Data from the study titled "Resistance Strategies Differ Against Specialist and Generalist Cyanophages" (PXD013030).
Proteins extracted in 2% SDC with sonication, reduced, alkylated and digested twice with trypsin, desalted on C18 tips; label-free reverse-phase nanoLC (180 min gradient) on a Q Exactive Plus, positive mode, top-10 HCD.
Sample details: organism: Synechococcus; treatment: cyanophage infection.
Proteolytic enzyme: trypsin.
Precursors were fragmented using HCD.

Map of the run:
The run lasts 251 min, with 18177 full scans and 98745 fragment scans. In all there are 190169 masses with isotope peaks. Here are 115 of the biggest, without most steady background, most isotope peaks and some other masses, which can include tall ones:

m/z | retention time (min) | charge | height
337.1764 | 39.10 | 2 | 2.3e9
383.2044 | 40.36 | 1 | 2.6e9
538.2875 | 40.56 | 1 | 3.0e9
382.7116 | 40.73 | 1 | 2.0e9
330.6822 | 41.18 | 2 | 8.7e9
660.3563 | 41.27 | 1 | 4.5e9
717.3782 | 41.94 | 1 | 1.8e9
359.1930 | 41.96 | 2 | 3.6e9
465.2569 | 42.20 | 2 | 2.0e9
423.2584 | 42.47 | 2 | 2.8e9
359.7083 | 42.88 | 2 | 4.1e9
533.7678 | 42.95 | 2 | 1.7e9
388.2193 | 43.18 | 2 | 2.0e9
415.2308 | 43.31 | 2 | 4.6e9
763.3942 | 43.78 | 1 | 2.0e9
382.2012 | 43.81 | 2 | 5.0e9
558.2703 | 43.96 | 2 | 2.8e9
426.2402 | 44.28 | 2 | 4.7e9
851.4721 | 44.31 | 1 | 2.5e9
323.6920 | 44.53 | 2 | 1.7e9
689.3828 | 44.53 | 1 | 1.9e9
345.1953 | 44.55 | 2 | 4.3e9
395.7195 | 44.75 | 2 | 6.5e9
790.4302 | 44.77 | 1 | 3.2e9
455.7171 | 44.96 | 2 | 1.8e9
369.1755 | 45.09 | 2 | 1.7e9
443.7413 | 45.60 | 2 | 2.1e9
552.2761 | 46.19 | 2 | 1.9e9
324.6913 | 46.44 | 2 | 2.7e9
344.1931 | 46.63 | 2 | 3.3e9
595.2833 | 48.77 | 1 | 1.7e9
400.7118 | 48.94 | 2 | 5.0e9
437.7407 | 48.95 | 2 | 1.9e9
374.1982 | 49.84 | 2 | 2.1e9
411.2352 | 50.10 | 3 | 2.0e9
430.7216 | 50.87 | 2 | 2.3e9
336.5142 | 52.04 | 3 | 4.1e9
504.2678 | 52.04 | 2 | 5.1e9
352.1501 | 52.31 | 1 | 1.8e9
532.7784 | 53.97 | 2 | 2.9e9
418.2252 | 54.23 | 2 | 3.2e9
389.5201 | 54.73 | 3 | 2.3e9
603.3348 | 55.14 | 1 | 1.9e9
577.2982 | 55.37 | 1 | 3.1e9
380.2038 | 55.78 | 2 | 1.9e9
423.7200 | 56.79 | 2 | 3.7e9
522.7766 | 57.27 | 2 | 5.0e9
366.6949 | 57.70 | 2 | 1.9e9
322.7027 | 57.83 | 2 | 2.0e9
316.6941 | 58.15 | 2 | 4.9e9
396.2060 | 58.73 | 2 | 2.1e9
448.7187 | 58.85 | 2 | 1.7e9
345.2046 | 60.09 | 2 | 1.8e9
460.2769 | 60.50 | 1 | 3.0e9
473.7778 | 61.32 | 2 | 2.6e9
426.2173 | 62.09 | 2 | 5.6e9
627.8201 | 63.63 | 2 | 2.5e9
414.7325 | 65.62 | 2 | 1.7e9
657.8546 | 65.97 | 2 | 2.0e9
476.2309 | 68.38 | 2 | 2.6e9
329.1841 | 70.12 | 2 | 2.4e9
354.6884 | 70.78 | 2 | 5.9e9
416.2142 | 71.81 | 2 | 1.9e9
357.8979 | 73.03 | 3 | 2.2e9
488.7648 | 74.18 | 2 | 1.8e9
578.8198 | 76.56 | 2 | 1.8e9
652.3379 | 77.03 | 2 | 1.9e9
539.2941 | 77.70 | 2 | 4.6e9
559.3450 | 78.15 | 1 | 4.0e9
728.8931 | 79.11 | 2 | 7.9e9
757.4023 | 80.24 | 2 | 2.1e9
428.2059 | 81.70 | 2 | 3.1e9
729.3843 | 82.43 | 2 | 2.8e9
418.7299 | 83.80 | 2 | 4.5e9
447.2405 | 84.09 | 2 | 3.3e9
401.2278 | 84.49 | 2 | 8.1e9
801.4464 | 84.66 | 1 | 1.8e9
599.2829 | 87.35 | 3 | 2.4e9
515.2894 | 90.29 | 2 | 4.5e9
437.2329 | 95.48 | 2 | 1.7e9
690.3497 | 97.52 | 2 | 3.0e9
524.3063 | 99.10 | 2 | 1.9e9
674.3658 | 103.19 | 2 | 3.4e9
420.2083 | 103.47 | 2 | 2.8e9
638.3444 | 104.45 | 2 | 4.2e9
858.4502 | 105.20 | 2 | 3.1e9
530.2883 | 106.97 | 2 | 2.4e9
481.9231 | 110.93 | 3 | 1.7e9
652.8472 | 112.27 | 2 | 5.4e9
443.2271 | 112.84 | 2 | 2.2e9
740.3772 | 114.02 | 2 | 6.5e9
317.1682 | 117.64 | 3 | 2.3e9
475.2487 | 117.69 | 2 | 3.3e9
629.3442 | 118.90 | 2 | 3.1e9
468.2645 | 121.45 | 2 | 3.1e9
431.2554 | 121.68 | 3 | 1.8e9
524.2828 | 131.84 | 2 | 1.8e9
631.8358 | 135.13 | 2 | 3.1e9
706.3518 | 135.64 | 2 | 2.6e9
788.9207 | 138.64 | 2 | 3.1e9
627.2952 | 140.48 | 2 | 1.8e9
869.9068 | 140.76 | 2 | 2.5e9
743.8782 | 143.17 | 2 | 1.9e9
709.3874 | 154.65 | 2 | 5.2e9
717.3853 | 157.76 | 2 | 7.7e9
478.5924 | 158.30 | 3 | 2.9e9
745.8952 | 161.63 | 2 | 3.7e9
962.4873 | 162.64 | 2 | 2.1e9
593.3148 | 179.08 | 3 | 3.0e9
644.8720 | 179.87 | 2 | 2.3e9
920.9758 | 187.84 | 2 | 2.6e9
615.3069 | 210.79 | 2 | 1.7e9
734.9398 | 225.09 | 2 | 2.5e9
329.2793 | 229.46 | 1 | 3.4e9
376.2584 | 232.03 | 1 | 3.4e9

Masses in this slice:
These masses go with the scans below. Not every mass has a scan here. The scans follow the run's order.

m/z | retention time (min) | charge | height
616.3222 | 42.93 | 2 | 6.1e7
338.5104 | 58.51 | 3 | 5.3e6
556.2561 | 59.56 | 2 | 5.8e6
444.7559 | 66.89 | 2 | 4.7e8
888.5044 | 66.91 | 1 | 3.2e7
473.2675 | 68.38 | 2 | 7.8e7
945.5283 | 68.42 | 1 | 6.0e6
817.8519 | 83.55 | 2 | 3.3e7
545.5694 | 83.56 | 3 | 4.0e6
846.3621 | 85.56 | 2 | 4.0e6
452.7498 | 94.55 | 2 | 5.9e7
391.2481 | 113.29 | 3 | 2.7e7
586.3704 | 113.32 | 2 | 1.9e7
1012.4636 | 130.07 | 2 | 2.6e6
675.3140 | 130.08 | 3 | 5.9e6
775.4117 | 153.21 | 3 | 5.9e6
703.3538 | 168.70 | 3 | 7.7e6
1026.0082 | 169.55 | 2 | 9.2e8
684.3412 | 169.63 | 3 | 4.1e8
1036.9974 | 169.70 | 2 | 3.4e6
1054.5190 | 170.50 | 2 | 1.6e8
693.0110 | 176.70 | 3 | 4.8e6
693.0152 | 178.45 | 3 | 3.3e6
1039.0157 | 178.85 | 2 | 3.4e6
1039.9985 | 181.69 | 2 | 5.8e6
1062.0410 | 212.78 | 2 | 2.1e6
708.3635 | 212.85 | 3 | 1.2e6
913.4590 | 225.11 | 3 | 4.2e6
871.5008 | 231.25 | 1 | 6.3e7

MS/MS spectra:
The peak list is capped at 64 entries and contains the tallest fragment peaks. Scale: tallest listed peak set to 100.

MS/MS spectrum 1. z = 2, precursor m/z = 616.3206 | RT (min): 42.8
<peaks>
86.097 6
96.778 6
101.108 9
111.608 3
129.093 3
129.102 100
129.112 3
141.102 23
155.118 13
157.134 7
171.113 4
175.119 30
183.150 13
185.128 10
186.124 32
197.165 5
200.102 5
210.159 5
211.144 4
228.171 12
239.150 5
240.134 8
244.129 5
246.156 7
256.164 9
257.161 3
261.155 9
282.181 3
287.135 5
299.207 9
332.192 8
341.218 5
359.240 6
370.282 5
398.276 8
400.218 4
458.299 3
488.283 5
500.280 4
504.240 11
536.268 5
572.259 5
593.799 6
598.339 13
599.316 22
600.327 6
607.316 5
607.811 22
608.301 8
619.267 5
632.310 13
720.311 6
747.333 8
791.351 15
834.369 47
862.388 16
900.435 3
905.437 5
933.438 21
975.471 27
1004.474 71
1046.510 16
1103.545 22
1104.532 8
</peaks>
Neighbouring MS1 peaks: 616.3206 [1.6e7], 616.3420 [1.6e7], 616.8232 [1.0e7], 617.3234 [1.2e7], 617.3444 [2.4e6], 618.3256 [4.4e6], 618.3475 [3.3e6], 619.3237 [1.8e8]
Fragment matches: y2 +NK at 261.155 | y3 +A at 332.192 | y5 +GD at 504.240 | y6 +D at 619.267 | y7 +T at 720.311 | y8 +A at 791.351 | y9 +A at 862.388 | y10 +L at 975.471 | y11 +A at 1046.510 | b1 +[Carbamidomethyl]-K at 186.124 | b2 +A at 257.161 | b9 at 900.435 | y1-H2O at 129.102 | y2-NH3 at 244.129 | b2-H2O at 239.150 | b2-NH3 at 240.134 | precursor-H2O 2+ at 607.316 | int ALA at 256.164 | imm L/I at 86.097 | imm K at 101.108
Proposed sequence: [Carbamidomethyl]-KALAATDGDANK, likely, 70% or K[Carbamidomethyl]ALAATDGDANK, long shot, 20%

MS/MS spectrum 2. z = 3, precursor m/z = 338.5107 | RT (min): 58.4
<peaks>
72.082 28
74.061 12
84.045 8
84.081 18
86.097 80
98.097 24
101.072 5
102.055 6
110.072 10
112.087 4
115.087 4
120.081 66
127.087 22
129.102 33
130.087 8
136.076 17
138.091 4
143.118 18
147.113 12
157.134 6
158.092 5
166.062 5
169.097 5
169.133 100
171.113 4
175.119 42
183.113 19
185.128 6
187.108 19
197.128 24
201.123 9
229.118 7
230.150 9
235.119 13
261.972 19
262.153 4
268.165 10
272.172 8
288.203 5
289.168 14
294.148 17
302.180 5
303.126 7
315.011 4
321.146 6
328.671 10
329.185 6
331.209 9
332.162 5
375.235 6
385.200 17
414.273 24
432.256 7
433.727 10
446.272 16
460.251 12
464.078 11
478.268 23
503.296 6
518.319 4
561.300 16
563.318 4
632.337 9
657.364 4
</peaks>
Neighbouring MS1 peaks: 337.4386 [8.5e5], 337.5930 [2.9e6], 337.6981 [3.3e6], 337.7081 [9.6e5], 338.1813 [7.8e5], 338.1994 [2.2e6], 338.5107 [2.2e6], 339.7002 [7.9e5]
Fragment matches: y1 +R at 175.119 | y3 +GV at 331.209 | y4 +T at 432.256 | y5 +A at 503.296 | y6 +E at 632.337 | y7 2+ +H at 385.200 | y8 2+ +P at 433.727 | y1-NH3 at 158.092 | imm V at 72.082 | imm T at 74.061 | imm E-H2O at 84.045 | imm E at 102.055 | imm H at 110.072 | imm R-NH3 at 112.087 | imm F at 120.081
Proposed sequence: FPHEATGVR, near certain, 99%

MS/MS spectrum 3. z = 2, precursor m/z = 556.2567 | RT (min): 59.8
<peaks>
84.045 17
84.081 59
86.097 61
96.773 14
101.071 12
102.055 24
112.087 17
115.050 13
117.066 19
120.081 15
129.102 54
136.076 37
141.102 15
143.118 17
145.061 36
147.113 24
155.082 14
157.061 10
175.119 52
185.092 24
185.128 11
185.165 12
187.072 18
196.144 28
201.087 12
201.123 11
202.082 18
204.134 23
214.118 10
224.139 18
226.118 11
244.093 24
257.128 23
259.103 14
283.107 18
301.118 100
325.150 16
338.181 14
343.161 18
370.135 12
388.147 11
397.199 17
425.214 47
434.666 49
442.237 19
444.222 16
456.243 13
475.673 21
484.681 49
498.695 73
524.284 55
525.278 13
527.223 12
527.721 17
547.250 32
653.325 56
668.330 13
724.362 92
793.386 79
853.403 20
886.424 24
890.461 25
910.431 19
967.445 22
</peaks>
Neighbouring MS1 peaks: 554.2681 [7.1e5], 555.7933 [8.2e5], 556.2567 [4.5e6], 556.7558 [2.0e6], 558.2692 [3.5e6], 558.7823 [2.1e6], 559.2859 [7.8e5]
Fragment matches: y1 +R at 175.119 | y2 +Y at 338.181 | y3 +S at 425.214 | y4 +V at 524.284 | y5 +E at 653.325 | y6 +A at 724.362 | y7 +E at 853.403 | y8 +G at 910.431 | y9 +G at 967.445 | b2 +SG at 145.061 | b3 +G at 202.082 | b4 +G at 259.103 | b5 +E at 388.147 | b5-H2O at 370.135 | a2 at 117.066 | precursor-H2O 2+ at 547.250 | int GGE at 244.093 | imm E-H2O at 84.045 | imm E at 102.055 | imm R-NH3 at 112.087 | imm Y at 136.076
Proposed sequence: SGGGEAEVSYR, near certain, 99%

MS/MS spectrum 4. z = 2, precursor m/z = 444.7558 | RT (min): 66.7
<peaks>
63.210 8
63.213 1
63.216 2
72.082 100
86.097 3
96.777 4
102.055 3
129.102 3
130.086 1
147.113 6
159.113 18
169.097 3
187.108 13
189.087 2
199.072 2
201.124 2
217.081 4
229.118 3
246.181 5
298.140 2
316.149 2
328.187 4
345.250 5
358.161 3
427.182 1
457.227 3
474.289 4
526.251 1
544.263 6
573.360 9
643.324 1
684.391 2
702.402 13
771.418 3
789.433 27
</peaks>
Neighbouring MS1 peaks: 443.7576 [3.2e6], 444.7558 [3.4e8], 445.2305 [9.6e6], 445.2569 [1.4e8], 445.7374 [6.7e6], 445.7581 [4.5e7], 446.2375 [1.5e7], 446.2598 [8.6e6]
Fragment matches: y1 +K at 147.113 | y2 +V at 246.181 | y3 +V at 345.250 | y4 +E at 474.289 | y5 +V at 573.360 | y6 +E at 702.402 | y7 +S at 789.433 | b2 +VS at 187.108 | b3 +E at 316.149 | b5 +VE at 544.263 | b6 +V at 643.324 | y1-H2O at 129.102 | y1-NH3 at 130.086 | y6-H2O at 684.391 | y7-H2O at 771.418 | b2-H2O at 169.097 | b3-H2O at 298.140 | b5-H2O at 526.251 | a2 at 159.113 | int SE-CO at 189.087 | int SE-H2O at 199.072 | int EV-CO at 201.124 | int SE at 217.081 | int EV at 229.118 | int VEV at 328.187 | int EVE at 358.161 | int EVEV at 457.227 | imm V at 72.082 | imm E at 102.055
Proposed sequence: VSEVEVVK, near certain, 99%

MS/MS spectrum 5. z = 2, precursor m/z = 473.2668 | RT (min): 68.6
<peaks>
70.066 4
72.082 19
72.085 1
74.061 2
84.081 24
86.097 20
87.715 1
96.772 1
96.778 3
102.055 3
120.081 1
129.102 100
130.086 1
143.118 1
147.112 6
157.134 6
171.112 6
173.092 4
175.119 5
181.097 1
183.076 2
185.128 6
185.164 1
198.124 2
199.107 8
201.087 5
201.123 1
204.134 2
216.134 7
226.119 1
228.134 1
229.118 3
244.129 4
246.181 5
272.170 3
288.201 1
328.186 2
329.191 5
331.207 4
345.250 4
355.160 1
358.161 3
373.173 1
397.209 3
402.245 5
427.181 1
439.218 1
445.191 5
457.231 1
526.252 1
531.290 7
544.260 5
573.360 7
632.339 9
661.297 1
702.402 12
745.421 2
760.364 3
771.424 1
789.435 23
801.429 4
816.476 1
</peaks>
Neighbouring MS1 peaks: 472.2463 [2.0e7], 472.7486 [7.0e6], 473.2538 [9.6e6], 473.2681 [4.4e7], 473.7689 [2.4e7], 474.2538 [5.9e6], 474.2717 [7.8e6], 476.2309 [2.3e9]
Against scan 4, the neutral mass is about 57.02 Da heavier. Shared peaks include that scan's y1, y2, y3, y5, y6 and y7. Shifted by that mass: that scan's b2 to 244.129, b3 to 373.173.
Fragment matches: y1 +K at 147.112 | y2 +V at 246.181 | y3 +V at 345.250 | y5 +VE at 573.360 | y6 +E at 702.402 | y7 +S at 789.435 | b2 +[Carbamidomethyl]-VS at 244.129 | b3 +E at 373.173 | y1-NH3 at 130.086 | y7-H2O at 771.424 | b2-H2O at 226.119 | b3-H2O at 355.160 | a1 at 129.102 | a2 at 216.134 | int EV-CO at 201.123 | int EV at 229.118 | int VEV at 328.186 | int EVE at 358.161 | int SEVE at 445.191 | int EVEV at 457.231 | imm V at 72.082 | imm K-NH3 at 84.081 | imm E at 102.055
Proposed sequence: [Carbamidomethyl]-VSEVEVVK, very likely, 85% or something unlisted, long shot, 15%

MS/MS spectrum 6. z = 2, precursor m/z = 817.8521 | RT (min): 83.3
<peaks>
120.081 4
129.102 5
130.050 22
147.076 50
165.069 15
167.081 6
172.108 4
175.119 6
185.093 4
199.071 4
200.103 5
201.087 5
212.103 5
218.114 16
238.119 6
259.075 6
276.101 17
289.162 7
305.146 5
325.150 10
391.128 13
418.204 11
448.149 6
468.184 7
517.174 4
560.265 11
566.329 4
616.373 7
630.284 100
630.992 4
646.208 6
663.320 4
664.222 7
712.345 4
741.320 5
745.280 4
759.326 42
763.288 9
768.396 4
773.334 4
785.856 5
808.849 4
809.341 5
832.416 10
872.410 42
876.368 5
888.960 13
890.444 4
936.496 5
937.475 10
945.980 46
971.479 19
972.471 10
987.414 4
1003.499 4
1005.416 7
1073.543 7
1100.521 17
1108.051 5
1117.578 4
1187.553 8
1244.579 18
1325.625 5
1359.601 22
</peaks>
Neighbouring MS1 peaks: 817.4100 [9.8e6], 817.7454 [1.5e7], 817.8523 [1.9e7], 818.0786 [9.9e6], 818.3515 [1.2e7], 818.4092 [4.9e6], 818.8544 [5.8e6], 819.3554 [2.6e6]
Fragment matches: y1 +R at 175.119 | y2 +N at 289.162 | y3 +E at 418.204 | y5 +PD at 630.284 | y6 +E at 759.326 | y7 +L at 872.410 | y8 +V at 971.479 | y9 +E at 1100.521 | y10 +S at 1187.553 | y11 +G at 1244.579 | y12 +D at 1359.601 | b2 +M[Oxidation]Q at 276.101 | b3 +D at 391.128 | b4 +G at 448.149 | b6 +SE at 664.222 | b7 +V at 763.288 | b8 +L at 876.368 | b9 +E at 1005.416 | y6-H2O at 741.320 | b2-CH4SO at 212.103 | b2-NH3 at 259.075 | b5-H2O at 517.174 | b6-H2O at 646.208 | b7-H2O at 745.280 | b9-H2O at 987.414 | precursor-CH4SO 2+ at 785.856 | precursor-H2O 2+ at 808.849 | precursor-NH3 2+ at 809.341
Proposed sequence: M[Oxidation]QDGSEVLEPDENR, near certain, 99%

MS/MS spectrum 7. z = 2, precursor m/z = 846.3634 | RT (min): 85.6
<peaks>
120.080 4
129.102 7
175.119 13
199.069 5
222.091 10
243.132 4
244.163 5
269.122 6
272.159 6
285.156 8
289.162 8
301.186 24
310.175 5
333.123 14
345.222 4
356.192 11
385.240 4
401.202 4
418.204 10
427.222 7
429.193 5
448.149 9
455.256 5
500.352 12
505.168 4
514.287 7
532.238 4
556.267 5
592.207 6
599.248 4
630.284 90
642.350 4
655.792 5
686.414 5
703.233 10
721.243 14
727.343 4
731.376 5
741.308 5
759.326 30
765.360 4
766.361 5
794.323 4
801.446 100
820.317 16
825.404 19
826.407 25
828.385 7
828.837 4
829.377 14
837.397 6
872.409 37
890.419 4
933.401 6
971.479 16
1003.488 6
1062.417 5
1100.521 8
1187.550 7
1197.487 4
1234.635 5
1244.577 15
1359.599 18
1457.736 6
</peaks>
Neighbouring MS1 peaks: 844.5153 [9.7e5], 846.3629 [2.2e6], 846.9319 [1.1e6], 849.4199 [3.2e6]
Compared with scan 6, this peptide measures about 57.02 Da heavier. Recurring here: that scan's y5, y6, y7, y8, y9, y10, y11 and y12. Moved by the same mass: that scan's b2 to 333.123, b3 to 448.149, b4 to 505.168, b6 to 721.243, b7 to 820.317.
Fragment matches: y1 +R at 175.119 | y2 +N at 289.162 | y3 +E at 418.204 | y5 +PD at 630.284 | y6 +E at 759.326 | y7 +L at 872.409 | y8 +V at 971.479 | y9 +E at 1100.521 | y10 +S at 1187.550 | y11 +G at 1244.577 | y12 +D at 1359.599 | b2 +[Carbamidomethyl]-M[Oxidation]Q at 333.123 | b3 +D at 448.149 | b4 +G at 505.168 | b5 +S at 592.207 | b6 +E at 721.243 | b7 +V at 820.317 | b8 +L at 933.401 | b2-CH4SO at 269.122 | b6-H2O at 703.233 | int LE at 243.132
Proposed sequence: [Carbamidomethyl]-M[Oxidation]QDGSEVLEPDENR, likely, 70% or something unlisted, long shot, 30%

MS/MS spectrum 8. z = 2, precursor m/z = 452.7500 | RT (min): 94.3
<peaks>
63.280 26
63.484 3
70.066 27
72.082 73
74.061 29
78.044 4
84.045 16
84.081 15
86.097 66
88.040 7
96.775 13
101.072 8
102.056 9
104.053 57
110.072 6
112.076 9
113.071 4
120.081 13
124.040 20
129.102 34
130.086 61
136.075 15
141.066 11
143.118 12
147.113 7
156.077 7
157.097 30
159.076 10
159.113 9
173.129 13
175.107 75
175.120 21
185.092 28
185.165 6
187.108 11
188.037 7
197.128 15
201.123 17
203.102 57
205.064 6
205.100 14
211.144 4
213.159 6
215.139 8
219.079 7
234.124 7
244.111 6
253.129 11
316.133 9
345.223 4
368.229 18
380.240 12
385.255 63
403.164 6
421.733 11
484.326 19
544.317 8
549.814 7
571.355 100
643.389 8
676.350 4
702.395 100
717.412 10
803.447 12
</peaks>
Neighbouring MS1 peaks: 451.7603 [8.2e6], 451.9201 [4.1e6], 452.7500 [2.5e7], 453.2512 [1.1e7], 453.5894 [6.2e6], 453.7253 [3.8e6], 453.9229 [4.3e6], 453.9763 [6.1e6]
Fragment matches: y1 +R at 175.120 | y3 +PL at 385.255 | y4 +V at 484.326 | y5 +S at 571.355 | y6 +M at 702.395 | y7 +T at 803.447 | b2 +TT at 203.102 | y3-NH3 at 368.229 | b2-H2O at 185.092 | b3-H2O at 316.133 | b4-H2O at 403.164 | a1 at 74.061 | a2 at 175.107 | int SV-CO at 159.113 | int SV at 187.108 | int VP at 197.128 | int PL at 211.144 | int MS at 219.079 | imm P at 70.066 | imm V at 72.082 | imm L/I at 86.097 | imm M at 104.053
Proposed sequence: TTMSVPLR, near certain, 99%

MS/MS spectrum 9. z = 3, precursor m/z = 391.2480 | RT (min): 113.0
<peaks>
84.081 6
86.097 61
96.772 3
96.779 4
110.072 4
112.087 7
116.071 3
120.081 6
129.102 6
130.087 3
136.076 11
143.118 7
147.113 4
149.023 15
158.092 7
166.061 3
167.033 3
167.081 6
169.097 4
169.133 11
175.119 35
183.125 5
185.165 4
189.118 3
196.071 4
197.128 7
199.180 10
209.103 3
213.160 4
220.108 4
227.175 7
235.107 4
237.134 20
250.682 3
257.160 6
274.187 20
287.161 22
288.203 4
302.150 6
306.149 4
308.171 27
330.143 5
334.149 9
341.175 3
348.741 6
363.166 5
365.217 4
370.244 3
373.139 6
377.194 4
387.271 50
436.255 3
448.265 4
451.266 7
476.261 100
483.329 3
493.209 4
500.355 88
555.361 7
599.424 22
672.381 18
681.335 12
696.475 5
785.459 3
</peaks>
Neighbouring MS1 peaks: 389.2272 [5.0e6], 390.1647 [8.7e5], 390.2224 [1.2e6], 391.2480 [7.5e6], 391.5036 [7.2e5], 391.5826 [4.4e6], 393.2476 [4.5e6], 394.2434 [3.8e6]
Fragment matches: y1 +R at 175.119 | y2 +V at 274.187 | y3 +L at 387.271 | y4 +L at 500.355 | y4 2+ at 250.682 | y5 +V at 599.424 | y6 +P at 696.475 | y6 2+ at 348.741 | b2 +VH at 237.134 | b3 +A at 308.171 | b5 +PA at 476.261 | b6 2+ +P at 287.161 | b7 +V at 672.381 | b8 +L at 785.459 | y1-NH3 at 158.092 | y2-NH3 at 257.160 | y3-NH3 at 370.244 | y4-NH3 at 483.329 | a5 at 448.265 | int AP at 169.097 | int PV-CO at 169.133 | int VL-CO at 185.165 | int PV at 197.128 | int LL-CO at 199.180 | int HA at 209.103 | int VL at 213.160 | int LL at 227.175 | int PAPV at 365.217 | int HAPA at 377.194 | imm L/I at 86.097 | imm H at 110.072 | imm R-NH3 at 112.087
Proposed sequence: VHAPAPVLLVR, near certain, 99%

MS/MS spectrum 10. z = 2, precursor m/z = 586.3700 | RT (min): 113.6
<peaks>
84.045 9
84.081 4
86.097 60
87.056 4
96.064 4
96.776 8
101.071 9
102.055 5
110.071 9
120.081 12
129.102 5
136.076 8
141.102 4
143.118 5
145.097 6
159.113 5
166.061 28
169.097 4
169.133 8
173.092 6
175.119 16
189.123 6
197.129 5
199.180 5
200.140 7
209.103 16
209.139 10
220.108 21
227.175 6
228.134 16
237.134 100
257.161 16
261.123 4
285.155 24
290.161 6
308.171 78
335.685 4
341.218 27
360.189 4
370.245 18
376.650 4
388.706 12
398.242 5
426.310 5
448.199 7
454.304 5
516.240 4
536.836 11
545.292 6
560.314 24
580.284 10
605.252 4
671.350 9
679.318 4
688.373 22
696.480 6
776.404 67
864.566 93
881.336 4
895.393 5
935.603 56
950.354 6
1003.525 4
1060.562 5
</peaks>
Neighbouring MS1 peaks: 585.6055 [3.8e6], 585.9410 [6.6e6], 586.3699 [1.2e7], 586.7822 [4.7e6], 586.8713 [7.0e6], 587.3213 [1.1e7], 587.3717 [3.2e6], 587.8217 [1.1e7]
Same neutral mass as scan 9, at another charge. Recurring here: that scan's b2, b3, y1 and y6.
Fragment matches: y1 +R at 175.119 | y6 at 696.480 | y8 +PA at 864.566 | y9 +A at 935.603 | y10 2+ +H at 536.836 | b2 +VH at 237.134 | b3 +A at 308.171 | y2-NH3 at 257.161 | y3-NH3 at 370.245 | b3-H2O at 290.161 | a2 at 209.139 | int AP-CO at 141.102 | int AP at 169.097 | int PV-CO at 169.133 | int PV at 197.129 | int LL-CO at 199.180 | int HA at 209.103 | int LL at 227.175 | imm L/I at 86.097 | imm H at 110.071
Proposed sequence: VHAPAPVLLVR, near certain, 98%

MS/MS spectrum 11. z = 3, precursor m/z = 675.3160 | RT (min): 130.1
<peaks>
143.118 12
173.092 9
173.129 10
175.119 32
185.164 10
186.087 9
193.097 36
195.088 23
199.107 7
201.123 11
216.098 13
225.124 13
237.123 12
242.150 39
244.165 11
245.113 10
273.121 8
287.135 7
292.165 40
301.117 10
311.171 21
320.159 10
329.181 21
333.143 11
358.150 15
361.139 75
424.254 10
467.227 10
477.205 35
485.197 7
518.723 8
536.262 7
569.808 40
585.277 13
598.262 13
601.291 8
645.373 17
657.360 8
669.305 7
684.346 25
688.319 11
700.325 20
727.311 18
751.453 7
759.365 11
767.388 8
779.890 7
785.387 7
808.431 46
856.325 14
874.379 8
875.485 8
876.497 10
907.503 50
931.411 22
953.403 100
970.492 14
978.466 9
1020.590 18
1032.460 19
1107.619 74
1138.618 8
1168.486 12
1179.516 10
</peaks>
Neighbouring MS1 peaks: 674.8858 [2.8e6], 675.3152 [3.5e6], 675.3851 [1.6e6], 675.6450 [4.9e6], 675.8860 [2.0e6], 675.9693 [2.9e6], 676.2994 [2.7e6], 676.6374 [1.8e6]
Fragment matches: y1 +R at 175.119 | y3 +YE at 467.227 | y4 +M at 598.262 | y5 +E at 727.311 | y7 +PE at 953.403 | y7 2+ at 477.205 | y9 +NT at 1168.486 | b2 +GH at 195.088 | b3 +Y at 358.150 | b5 +LN at 585.277 | b6 +V at 684.346 | b7 +T at 785.387 | b9 +AN at 970.492 | b10 2+ +T at 536.262 | y2-NH3 at 287.135 | y8-H2O 2+ at 518.723 | b7-H2O at 767.388 | precursor-H2O 3+ at 669.305
Proposed sequence: GHYLNVTANTPEEMYER, very likely, 90%

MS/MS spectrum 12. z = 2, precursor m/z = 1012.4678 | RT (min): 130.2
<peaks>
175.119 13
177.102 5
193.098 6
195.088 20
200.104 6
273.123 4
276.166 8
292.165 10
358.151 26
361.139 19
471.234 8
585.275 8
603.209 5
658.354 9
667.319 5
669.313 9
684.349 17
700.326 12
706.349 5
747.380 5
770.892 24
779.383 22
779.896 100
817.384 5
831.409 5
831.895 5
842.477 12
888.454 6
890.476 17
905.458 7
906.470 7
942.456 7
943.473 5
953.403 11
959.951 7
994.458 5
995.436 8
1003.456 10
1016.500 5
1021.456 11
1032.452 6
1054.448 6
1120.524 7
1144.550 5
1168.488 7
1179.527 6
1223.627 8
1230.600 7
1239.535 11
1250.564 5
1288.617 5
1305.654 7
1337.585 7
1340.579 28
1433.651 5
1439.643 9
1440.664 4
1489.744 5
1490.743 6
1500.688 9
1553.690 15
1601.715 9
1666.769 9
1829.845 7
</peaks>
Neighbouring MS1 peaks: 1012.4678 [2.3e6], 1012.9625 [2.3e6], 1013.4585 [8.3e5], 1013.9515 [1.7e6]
The same neutral mass as scan 11, in a different charge state and at about the same time. The peaks in common include scan 11's b2, b3, b5, b6, y1, y7 and y9.
Fragment matches: y1 +R at 175.119 | y7 at 953.403 | y8 +T at 1054.448 | y9 +N at 1168.488 | y10 +A at 1239.535 | y11 +T at 1340.579 | y12 +V at 1439.643 | y13 +N at 1553.690 | y14 +L at 1666.769 | y15 +Y at 1829.845 | b2 +GH at 195.088 | b3 +Y at 358.151 | b4 +L at 471.234 | b5 +N at 585.275 | b6 +V at 684.349 | b6-NH3 at 667.319 | precursor-H2O 2+ at 1003.456
Proposed sequence: GHYLNVTANTPEEMYER, near certain, 99%

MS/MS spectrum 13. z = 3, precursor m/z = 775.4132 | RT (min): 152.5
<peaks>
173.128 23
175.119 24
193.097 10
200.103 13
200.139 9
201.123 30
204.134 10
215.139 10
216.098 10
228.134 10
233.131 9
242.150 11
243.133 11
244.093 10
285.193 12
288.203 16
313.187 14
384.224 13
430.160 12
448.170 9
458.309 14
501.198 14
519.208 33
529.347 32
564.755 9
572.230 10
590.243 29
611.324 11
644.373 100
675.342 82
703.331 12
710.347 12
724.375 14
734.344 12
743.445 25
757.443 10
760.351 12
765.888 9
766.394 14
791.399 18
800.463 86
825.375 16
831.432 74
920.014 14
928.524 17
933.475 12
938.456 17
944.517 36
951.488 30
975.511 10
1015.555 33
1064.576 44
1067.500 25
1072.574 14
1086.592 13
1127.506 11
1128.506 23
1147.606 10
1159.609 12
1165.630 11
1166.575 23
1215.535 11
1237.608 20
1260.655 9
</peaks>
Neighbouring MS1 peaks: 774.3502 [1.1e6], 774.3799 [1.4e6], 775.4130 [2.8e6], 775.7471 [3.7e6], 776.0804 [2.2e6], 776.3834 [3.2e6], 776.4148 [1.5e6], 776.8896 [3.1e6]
Fragment matches: y1 +R at 175.119 | y2 +I at 288.203 | y4 +AV at 458.309 | y5 +A at 529.347 | y6 +N[Deamidated] at 644.373 | y7 +V at 743.445 | y8 +G at 800.463 | y9 +Q at 928.524 | y10 +S at 1015.555 | y11 +G at 1072.574 | y12 +S at 1159.609 | y13 +T at 1260.655 | b2 +SL at 201.123 | b9 at 951.488 | b10 +I at 1064.576 | b11 +T at 1165.630 | b16 2+ at 791.399 | b7-NH3 at 734.344 | b9-H2O at 933.475 | b11-H2O at 1147.606 | a2 at 173.128 | int VQ-CO at 200.139 | int IT at 215.139 | int SQ at 216.098 | int VQ at 228.134 | int AAV at 242.150
Proposed sequence: SLVQEGHSLITSGSQGVN[Deamidated]AAVIR, near certain, 99%

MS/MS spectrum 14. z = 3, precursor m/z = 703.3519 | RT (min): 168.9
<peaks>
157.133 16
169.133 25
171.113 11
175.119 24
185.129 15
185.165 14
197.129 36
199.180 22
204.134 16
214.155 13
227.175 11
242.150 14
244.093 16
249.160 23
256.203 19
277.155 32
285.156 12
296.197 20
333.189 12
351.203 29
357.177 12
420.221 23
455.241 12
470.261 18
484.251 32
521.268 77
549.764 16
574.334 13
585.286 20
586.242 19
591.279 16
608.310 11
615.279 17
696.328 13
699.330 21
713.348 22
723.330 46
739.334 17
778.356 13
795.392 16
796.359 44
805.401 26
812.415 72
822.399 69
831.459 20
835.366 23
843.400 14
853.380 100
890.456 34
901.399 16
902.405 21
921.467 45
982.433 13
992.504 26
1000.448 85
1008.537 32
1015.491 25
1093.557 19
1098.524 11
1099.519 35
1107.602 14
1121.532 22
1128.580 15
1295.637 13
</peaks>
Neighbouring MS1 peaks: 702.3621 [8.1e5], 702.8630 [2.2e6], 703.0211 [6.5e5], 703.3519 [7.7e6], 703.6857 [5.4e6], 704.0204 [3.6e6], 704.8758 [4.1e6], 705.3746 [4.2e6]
Fragment matches: none made
Proposed sequence: not identified

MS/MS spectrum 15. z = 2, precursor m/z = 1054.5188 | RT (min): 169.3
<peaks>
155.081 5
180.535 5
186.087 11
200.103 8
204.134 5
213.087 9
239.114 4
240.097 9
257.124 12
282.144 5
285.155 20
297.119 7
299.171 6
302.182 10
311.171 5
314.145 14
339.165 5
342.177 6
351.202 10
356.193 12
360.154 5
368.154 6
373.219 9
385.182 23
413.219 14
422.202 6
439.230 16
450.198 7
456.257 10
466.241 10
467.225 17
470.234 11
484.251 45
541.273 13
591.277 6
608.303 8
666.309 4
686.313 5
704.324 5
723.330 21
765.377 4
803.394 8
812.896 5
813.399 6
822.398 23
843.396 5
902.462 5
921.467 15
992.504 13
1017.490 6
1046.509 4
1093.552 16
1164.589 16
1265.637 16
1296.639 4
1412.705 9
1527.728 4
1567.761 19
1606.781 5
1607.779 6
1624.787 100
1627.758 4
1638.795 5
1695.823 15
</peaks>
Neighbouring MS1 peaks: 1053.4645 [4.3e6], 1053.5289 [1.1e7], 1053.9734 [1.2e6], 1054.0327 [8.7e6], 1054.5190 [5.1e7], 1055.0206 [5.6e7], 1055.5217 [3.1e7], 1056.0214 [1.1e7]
Fragment matches: none made
Proposed sequence: no confident match

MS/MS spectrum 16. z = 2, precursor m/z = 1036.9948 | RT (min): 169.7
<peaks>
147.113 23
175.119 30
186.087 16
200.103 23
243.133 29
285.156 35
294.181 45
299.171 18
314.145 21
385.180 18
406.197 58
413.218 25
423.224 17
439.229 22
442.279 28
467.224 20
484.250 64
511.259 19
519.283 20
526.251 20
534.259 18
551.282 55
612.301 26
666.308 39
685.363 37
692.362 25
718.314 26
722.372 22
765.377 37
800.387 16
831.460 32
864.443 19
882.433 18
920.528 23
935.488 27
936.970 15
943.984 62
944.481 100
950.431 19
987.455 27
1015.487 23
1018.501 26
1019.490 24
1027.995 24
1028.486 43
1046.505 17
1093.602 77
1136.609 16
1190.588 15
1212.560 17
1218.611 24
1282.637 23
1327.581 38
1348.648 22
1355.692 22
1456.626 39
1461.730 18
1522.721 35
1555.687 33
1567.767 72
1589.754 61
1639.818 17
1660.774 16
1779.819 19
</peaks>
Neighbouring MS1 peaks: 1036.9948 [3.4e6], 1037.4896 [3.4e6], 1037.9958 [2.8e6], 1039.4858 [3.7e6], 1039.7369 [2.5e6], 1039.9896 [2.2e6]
Fragment matches: y1 +K at 147.113 | y2 +F at 294.181 | y3 +E at 423.224 | y4 +Q at 551.282 | y5 +D at 666.308 | y6 +V at 765.377 | y7 +V at 864.443 | y8 +A at 935.488 | y12 at 1355.692 | y14 +PD[Cation:Na] at 1589.754 | y15 +A at 1660.774 | y18 2+ +GQQ at 987.455 | b3 +VGQ at 285.156 | b4 +Q at 413.218 | b5 +A at 484.250 | b7 +PD[Cation:Na] at 718.314 | b15 at 1522.721 | b17 +QE at 1779.819 | y3-NH3 at 406.197 | y4-NH3 at 534.259 | y9-NH3 at 1019.490 | y17-NH3 2+ at 950.431 | b5-NH3 at 467.224 | precursor-H2O 2+ at 1027.995 | precursor-NH3 2+ at 1028.486 | int GQ at 186.087 | int QA at 200.103 | int GQQ at 314.145 | int GQQA at 385.180
Proposed sequence: VGQQAPDFTATAVVDQEFK + a sodium ion in place of a proton (+21.982 Da) (site open), very likely, 90%

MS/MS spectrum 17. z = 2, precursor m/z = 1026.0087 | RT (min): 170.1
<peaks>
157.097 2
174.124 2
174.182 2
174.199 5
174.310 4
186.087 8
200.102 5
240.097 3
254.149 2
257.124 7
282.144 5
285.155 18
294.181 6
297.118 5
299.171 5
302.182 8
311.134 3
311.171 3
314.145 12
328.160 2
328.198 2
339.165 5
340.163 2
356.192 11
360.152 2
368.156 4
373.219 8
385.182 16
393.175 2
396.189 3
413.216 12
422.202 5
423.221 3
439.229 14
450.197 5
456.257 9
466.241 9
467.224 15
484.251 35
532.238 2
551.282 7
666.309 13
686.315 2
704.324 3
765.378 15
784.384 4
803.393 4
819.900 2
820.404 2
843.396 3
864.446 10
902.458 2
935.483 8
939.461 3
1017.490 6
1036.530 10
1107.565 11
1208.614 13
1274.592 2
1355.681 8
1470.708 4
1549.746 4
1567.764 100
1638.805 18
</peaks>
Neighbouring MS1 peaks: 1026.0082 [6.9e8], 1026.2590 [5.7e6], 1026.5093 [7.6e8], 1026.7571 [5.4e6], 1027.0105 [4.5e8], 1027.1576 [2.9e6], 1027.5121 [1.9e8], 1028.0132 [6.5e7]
Against scan 16, the neutral mass is about 21.97 Da lighter. Shared peaks include that scan's y2, y3, y4, y5, y6, y7, y8 and y12. Moved by the same mass: that scan's y14 to 1567.764, y15 to 1638.805.
Fragment matches: y2 +FK at 294.181 | y3 +E at 423.221 | y4 +Q at 551.282 | y5 +D at 666.309 | y6 +V at 765.378 | y7 +V at 864.446 | y8 +A at 935.483 | y9 +T at 1036.530 | y10 +A at 1107.565 | y11 +T at 1208.614 | y12 +F at 1355.681 | y13 +D at 1470.708 | y14 +P at 1567.764 | y14 2+ at 784.384 | y15 +A at 1638.805 | y15 2+ at 819.900 | b2 +VG at 157.097 | b3 +Q at 285.155 | b4 +Q at 413.216 | b5 +A at 484.251 | b8 +PDF at 843.396 | y14-H2O at 1549.746 | b4-NH3 at 396.189 | b5-H2O at 466.241 | b5-NH3 at 467.224 | a5 at 456.257 | precursor-NH3 2+ at 1017.490 | int GQ at 186.087 | int QA at 200.102 | int QQ at 257.124 | int GQQ at 314.145 | int QQA at 328.160 | int PDF at 360.152 | int GQQA at 385.182 | int PDFTA at 532.238 | y15 2+ isotope at 820.404
Proposed sequence: VGQQAPDFTATAVVDQEFK, near certain, 99%

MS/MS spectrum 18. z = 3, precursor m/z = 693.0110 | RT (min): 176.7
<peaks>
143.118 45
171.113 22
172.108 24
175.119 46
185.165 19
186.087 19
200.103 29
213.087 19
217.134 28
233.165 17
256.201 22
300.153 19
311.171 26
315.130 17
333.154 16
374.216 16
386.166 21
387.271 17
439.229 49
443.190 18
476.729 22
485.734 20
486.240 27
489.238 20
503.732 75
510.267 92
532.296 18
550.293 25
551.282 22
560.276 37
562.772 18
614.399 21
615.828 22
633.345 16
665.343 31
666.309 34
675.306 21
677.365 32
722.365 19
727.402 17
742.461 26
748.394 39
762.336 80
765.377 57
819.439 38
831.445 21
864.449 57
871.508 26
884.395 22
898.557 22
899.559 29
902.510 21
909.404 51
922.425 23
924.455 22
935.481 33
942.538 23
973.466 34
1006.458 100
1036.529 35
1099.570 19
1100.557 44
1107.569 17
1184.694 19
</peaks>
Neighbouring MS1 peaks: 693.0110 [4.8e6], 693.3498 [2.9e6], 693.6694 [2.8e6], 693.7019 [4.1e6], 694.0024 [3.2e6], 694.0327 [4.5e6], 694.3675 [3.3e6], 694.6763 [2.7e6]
Relative to scan 17, the neutral mass is about 26.01 Da heavier. Shared peaks include that scan's y4, y5, y6, y7, y8, y9 and y10. Shifted by that mass: scan 17's b3 to 311.171, b4 to 439.229, b5 to 510.267.
Fragment matches: y4 at 551.282 | y5 +D at 666.309 | y6 +V at 765.377 | y7 +V at 864.449 | y8 +A at 935.481 | y9 +T at 1036.529 | y10 +A at 1107.569 | b3 +[Delta:H(2)C(2)]-VGQ at 311.171 | b4 +Q at 439.229 | b5 +A at 510.267
Proposed sequence: [Delta:H(2)C(2)]-VGQQAPDFTATAVVDQEFK, very likely, 85% or something unlisted, long shot, 15%

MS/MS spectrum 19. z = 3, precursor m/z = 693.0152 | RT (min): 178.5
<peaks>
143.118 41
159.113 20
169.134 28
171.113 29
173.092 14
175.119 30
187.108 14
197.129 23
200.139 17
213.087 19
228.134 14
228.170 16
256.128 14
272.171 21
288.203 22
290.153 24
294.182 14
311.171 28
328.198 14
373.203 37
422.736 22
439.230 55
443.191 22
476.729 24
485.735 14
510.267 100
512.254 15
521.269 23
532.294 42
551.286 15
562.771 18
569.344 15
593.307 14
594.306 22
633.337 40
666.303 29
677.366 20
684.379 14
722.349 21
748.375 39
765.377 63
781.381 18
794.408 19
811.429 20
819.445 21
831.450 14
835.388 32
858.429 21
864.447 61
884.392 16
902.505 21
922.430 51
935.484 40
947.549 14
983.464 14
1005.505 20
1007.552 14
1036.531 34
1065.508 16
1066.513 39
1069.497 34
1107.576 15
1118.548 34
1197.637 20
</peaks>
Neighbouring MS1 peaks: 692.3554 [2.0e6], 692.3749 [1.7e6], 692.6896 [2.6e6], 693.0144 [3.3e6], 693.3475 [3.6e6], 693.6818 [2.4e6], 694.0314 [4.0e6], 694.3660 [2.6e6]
Same precursor as scan 18, but 2 min later. Recurring here: scan 18's b5, y4, y5, y6, y7, y8, y9 and y10.
Fragment matches: y2 +FK at 294.182 | y4 +QE at 551.286 | y5 +D at 666.303 | y6 +V at 765.377 | y7 +V at 864.447 | y8 +A at 935.484 | y9 +T at 1036.531 | y10 +A at 1107.576 | b3 +[Delta:H(2)C(2)]-VGQ at 311.171 | b4 +Q at 439.230 | b5 +A at 510.267 | b7 +PD at 722.349
Proposed sequence: [Delta:H(2)C(2)]-VGQQAPDFTATAVVDQEFK, very likely, 90%

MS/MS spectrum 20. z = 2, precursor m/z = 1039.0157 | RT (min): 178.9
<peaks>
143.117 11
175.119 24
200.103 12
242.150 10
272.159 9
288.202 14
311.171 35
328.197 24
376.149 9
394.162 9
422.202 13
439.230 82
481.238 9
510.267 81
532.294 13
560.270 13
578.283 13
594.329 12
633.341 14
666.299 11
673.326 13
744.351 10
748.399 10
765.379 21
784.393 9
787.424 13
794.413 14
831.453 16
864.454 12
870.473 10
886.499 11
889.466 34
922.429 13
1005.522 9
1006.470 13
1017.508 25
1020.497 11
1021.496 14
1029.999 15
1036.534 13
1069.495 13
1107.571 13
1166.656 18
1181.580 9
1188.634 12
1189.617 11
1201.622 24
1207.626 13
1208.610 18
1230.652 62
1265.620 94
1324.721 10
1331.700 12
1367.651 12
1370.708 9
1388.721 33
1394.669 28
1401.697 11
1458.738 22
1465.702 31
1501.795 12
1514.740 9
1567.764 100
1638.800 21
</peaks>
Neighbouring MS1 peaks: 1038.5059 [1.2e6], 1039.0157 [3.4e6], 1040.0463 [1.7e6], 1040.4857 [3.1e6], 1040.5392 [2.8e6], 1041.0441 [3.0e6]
Same neutral mass as scan 18, in a different charge state, but 2 min later. Recurring here: scan 18's b3, b4, b5, y5, y6, y7, y9 and y10.
Fragment matches: y5 at 666.299 | y6 +V at 765.379 | y7 +V at 864.454 | y9 +TA at 1036.534 | y10 +A at 1107.571 | y11 +T at 1208.610 | y14 +PDF at 1567.764 | y14 2+ at 784.393 | y15 +A at 1638.800 | b3 +[Delta:H(2)C(2)]-VGQ at 311.171 | b4 +Q at 439.230 | b5 +A at 510.267 | b4-NH3 at 422.202 | precursor-H2O 2+ at 1029.999 | int TAV at 272.159
Proposed sequence: [Delta:H(2)C(2)]-VGQQAPDFTATAVVDQEFK, very likely, 90%

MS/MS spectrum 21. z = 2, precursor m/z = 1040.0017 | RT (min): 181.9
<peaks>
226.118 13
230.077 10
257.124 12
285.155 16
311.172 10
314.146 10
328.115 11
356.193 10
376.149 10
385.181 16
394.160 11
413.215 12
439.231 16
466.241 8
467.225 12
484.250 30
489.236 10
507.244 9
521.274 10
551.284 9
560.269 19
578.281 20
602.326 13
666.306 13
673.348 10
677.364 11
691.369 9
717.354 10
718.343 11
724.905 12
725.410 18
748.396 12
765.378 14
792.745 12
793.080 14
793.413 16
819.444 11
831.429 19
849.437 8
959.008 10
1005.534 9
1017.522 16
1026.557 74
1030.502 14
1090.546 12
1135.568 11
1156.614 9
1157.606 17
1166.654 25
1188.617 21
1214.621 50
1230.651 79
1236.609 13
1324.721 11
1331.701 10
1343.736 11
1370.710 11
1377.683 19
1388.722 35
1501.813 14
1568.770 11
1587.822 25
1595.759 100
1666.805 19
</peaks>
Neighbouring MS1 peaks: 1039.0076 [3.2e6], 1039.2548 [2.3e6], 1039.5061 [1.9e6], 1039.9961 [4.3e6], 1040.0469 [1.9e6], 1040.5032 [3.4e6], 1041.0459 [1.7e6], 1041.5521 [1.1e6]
Fragment matches: y4 at 551.284 | y5 +D at 666.306 | y6 +V at 765.378 | y10 at 1135.568 | y11 +T at 1236.609 | y14 +PDF at 1595.759 | y15 +A at 1666.805 | b3 +VGQ at 285.155 | b4 +Q at 413.215 | b5 +A at 484.250 | b5-H2O at 466.241 | b5-NH3 at 467.225 | int GQQ at 314.146 | int GQQA at 385.181
Proposed sequence: VGQQAPDFTAT[Formyl]AVVDQEFK, long shot, 35% or something unlisted, likely, 65%

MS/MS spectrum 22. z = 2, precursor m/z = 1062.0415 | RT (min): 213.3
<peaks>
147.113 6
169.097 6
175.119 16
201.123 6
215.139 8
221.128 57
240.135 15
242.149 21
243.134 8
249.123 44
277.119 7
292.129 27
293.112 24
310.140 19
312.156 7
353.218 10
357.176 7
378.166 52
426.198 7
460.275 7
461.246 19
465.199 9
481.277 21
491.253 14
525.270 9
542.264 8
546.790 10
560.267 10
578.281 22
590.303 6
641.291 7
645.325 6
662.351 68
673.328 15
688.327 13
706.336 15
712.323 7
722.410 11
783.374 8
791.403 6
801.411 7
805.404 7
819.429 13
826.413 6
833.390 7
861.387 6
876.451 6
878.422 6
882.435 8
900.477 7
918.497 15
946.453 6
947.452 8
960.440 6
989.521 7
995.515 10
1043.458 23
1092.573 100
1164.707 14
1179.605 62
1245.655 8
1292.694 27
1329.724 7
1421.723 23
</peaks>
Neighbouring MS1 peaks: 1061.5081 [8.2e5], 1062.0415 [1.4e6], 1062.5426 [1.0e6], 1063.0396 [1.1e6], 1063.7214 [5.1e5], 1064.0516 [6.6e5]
Fragment matches: y2 +QY at 310.140 | y6 at 662.351 | y7 +E at 791.403 | y8 +S at 878.422 | b3 +GAL at 242.149 | b4 +D at 357.176 | b7 +YSV at 706.336 | b8 +I at 819.429 | b9 +V at 918.497 | b10 +A at 989.521 | b13 +ANA at 1245.655 | y2-H2O at 292.129 | y2-NH3 at 293.112 | y6-NH3 at 645.325 | y8-NH3 at 861.387 | b7-H2O at 688.327 | b8-H2O at 801.411 | b9-H2O at 900.477 | int PAA at 240.135 | int PAAL at 353.218 | int DYSV at 465.199 | int PAALQ at 481.277
Proposed sequence: GALDYSVIVAANASEPAALQY, near certain, 99%

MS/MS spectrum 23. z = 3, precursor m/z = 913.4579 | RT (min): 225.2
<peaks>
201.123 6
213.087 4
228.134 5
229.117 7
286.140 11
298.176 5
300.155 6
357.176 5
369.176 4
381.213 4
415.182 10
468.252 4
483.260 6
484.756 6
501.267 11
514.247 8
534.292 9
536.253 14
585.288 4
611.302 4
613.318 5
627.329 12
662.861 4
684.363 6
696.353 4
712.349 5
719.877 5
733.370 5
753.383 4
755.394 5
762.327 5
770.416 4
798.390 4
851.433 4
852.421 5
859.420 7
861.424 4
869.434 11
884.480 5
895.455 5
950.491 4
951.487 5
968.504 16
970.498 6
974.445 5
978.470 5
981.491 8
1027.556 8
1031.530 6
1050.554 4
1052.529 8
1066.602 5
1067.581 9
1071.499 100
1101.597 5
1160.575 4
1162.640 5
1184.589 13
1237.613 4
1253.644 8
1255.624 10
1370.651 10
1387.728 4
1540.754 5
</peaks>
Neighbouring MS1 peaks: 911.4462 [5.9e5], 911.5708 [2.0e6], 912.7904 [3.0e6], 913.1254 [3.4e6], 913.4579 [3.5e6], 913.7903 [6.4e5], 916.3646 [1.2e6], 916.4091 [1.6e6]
Fragment matches: y3 +AYK at 381.213 | y5 +TE at 611.302 | y6 +T at 712.349 | y7 +F at 859.420 | y8 +D at 974.445 | y9 +P at 1071.499 | y9 2+ at 536.253 | y10 +L at 1184.589 | y11 +A at 1255.624 | y12 +D at 1370.651 | y14 +GL at 1540.754 | b5 at 501.267 | b8 +PEA at 798.390 | b9 +A at 869.434 | b10 +V at 968.504 | b11 +V at 1067.581 | b13 +EG at 1253.644 | y11-H2O at 1237.613 | y13-H2O 2+ at 733.370 | b3-H2O at 298.176 | b5-H2O at 483.260 | b9-H2O at 851.433 | b10-H2O at 950.491 | b10-NH3 at 951.487 | b11-NH3 at 1050.554 | int VE-CO at 201.123 | int PD at 213.087 | int LN at 228.134 | int VE at 229.117 | int VEG at 286.140 | int EGL at 300.155 | int GLDA at 357.176 | int APEA at 369.176 | int EGLD at 415.182
Proposed sequence: TTLNAPEAAVVEGLDALPDFTTEAYK via the M+2 peak, near certain, 99%

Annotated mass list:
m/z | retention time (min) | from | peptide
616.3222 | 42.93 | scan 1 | [Carbamidomethyl]-KALAATDGDANK (site uncertain)
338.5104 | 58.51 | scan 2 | FPHEATGVR
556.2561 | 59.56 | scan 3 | SGGGEAEVSYR
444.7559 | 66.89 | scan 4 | VSEVEVVK
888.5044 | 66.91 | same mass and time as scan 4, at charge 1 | VSEVEVVK
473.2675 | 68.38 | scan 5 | [Carbamidomethyl]-VSEVEVVK
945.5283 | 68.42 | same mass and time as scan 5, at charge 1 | [Carbamidomethyl]-VSEVEVVK
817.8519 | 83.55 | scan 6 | M[Oxidation]QDGSEVLEPDENR
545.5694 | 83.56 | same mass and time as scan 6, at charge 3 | M[Oxidation]QDGSEVLEPDENR
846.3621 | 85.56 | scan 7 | [Carbamidomethyl]-M[Oxidation]QDGSEVLEPDENR (uncertain)
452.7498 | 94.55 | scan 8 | TTMSVPLR
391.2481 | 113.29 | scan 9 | VHAPAPVLLVR
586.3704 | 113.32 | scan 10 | VHAPAPVLLVR
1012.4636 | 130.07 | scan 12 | GHYLNVTANTPEEMYER
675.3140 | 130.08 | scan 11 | GHYLNVTANTPEEMYER
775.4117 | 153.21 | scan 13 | SLVQEGHSLITSGSQGVN[Deamidated]AAVIR
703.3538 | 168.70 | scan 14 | unknown
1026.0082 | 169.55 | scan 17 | VGQQAPDFTATAVVDQEFK
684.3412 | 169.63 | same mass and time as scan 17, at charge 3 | VGQQAPDFTATAVVDQEFK
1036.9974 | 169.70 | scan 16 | VGQQAPDFTATAVVDQEFK and a sodium ion in place of a proton (+21.982 Da), position not fixed by the fragments
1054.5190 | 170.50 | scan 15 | unknown
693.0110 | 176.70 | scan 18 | [Delta:H(2)C(2)]-VGQQAPDFTATAVVDQEFK
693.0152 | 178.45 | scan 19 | [Delta:H(2)C(2)]-VGQQAPDFTATAVVDQEFK
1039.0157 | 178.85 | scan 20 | [Delta:H(2)C(2)]-VGQQAPDFTATAVVDQEFK
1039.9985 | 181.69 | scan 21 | VGQQAPDFTAT[Formyl]AVVDQEFK (only a guess)
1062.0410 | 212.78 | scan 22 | GALDYSVIVAANASEPAALQY
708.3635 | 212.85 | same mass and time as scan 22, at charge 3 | GALDYSVIVAANASEPAALQY
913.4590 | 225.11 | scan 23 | TTLNAPEAAVVEGLDALPDFTTEAYK via the M+2 peak
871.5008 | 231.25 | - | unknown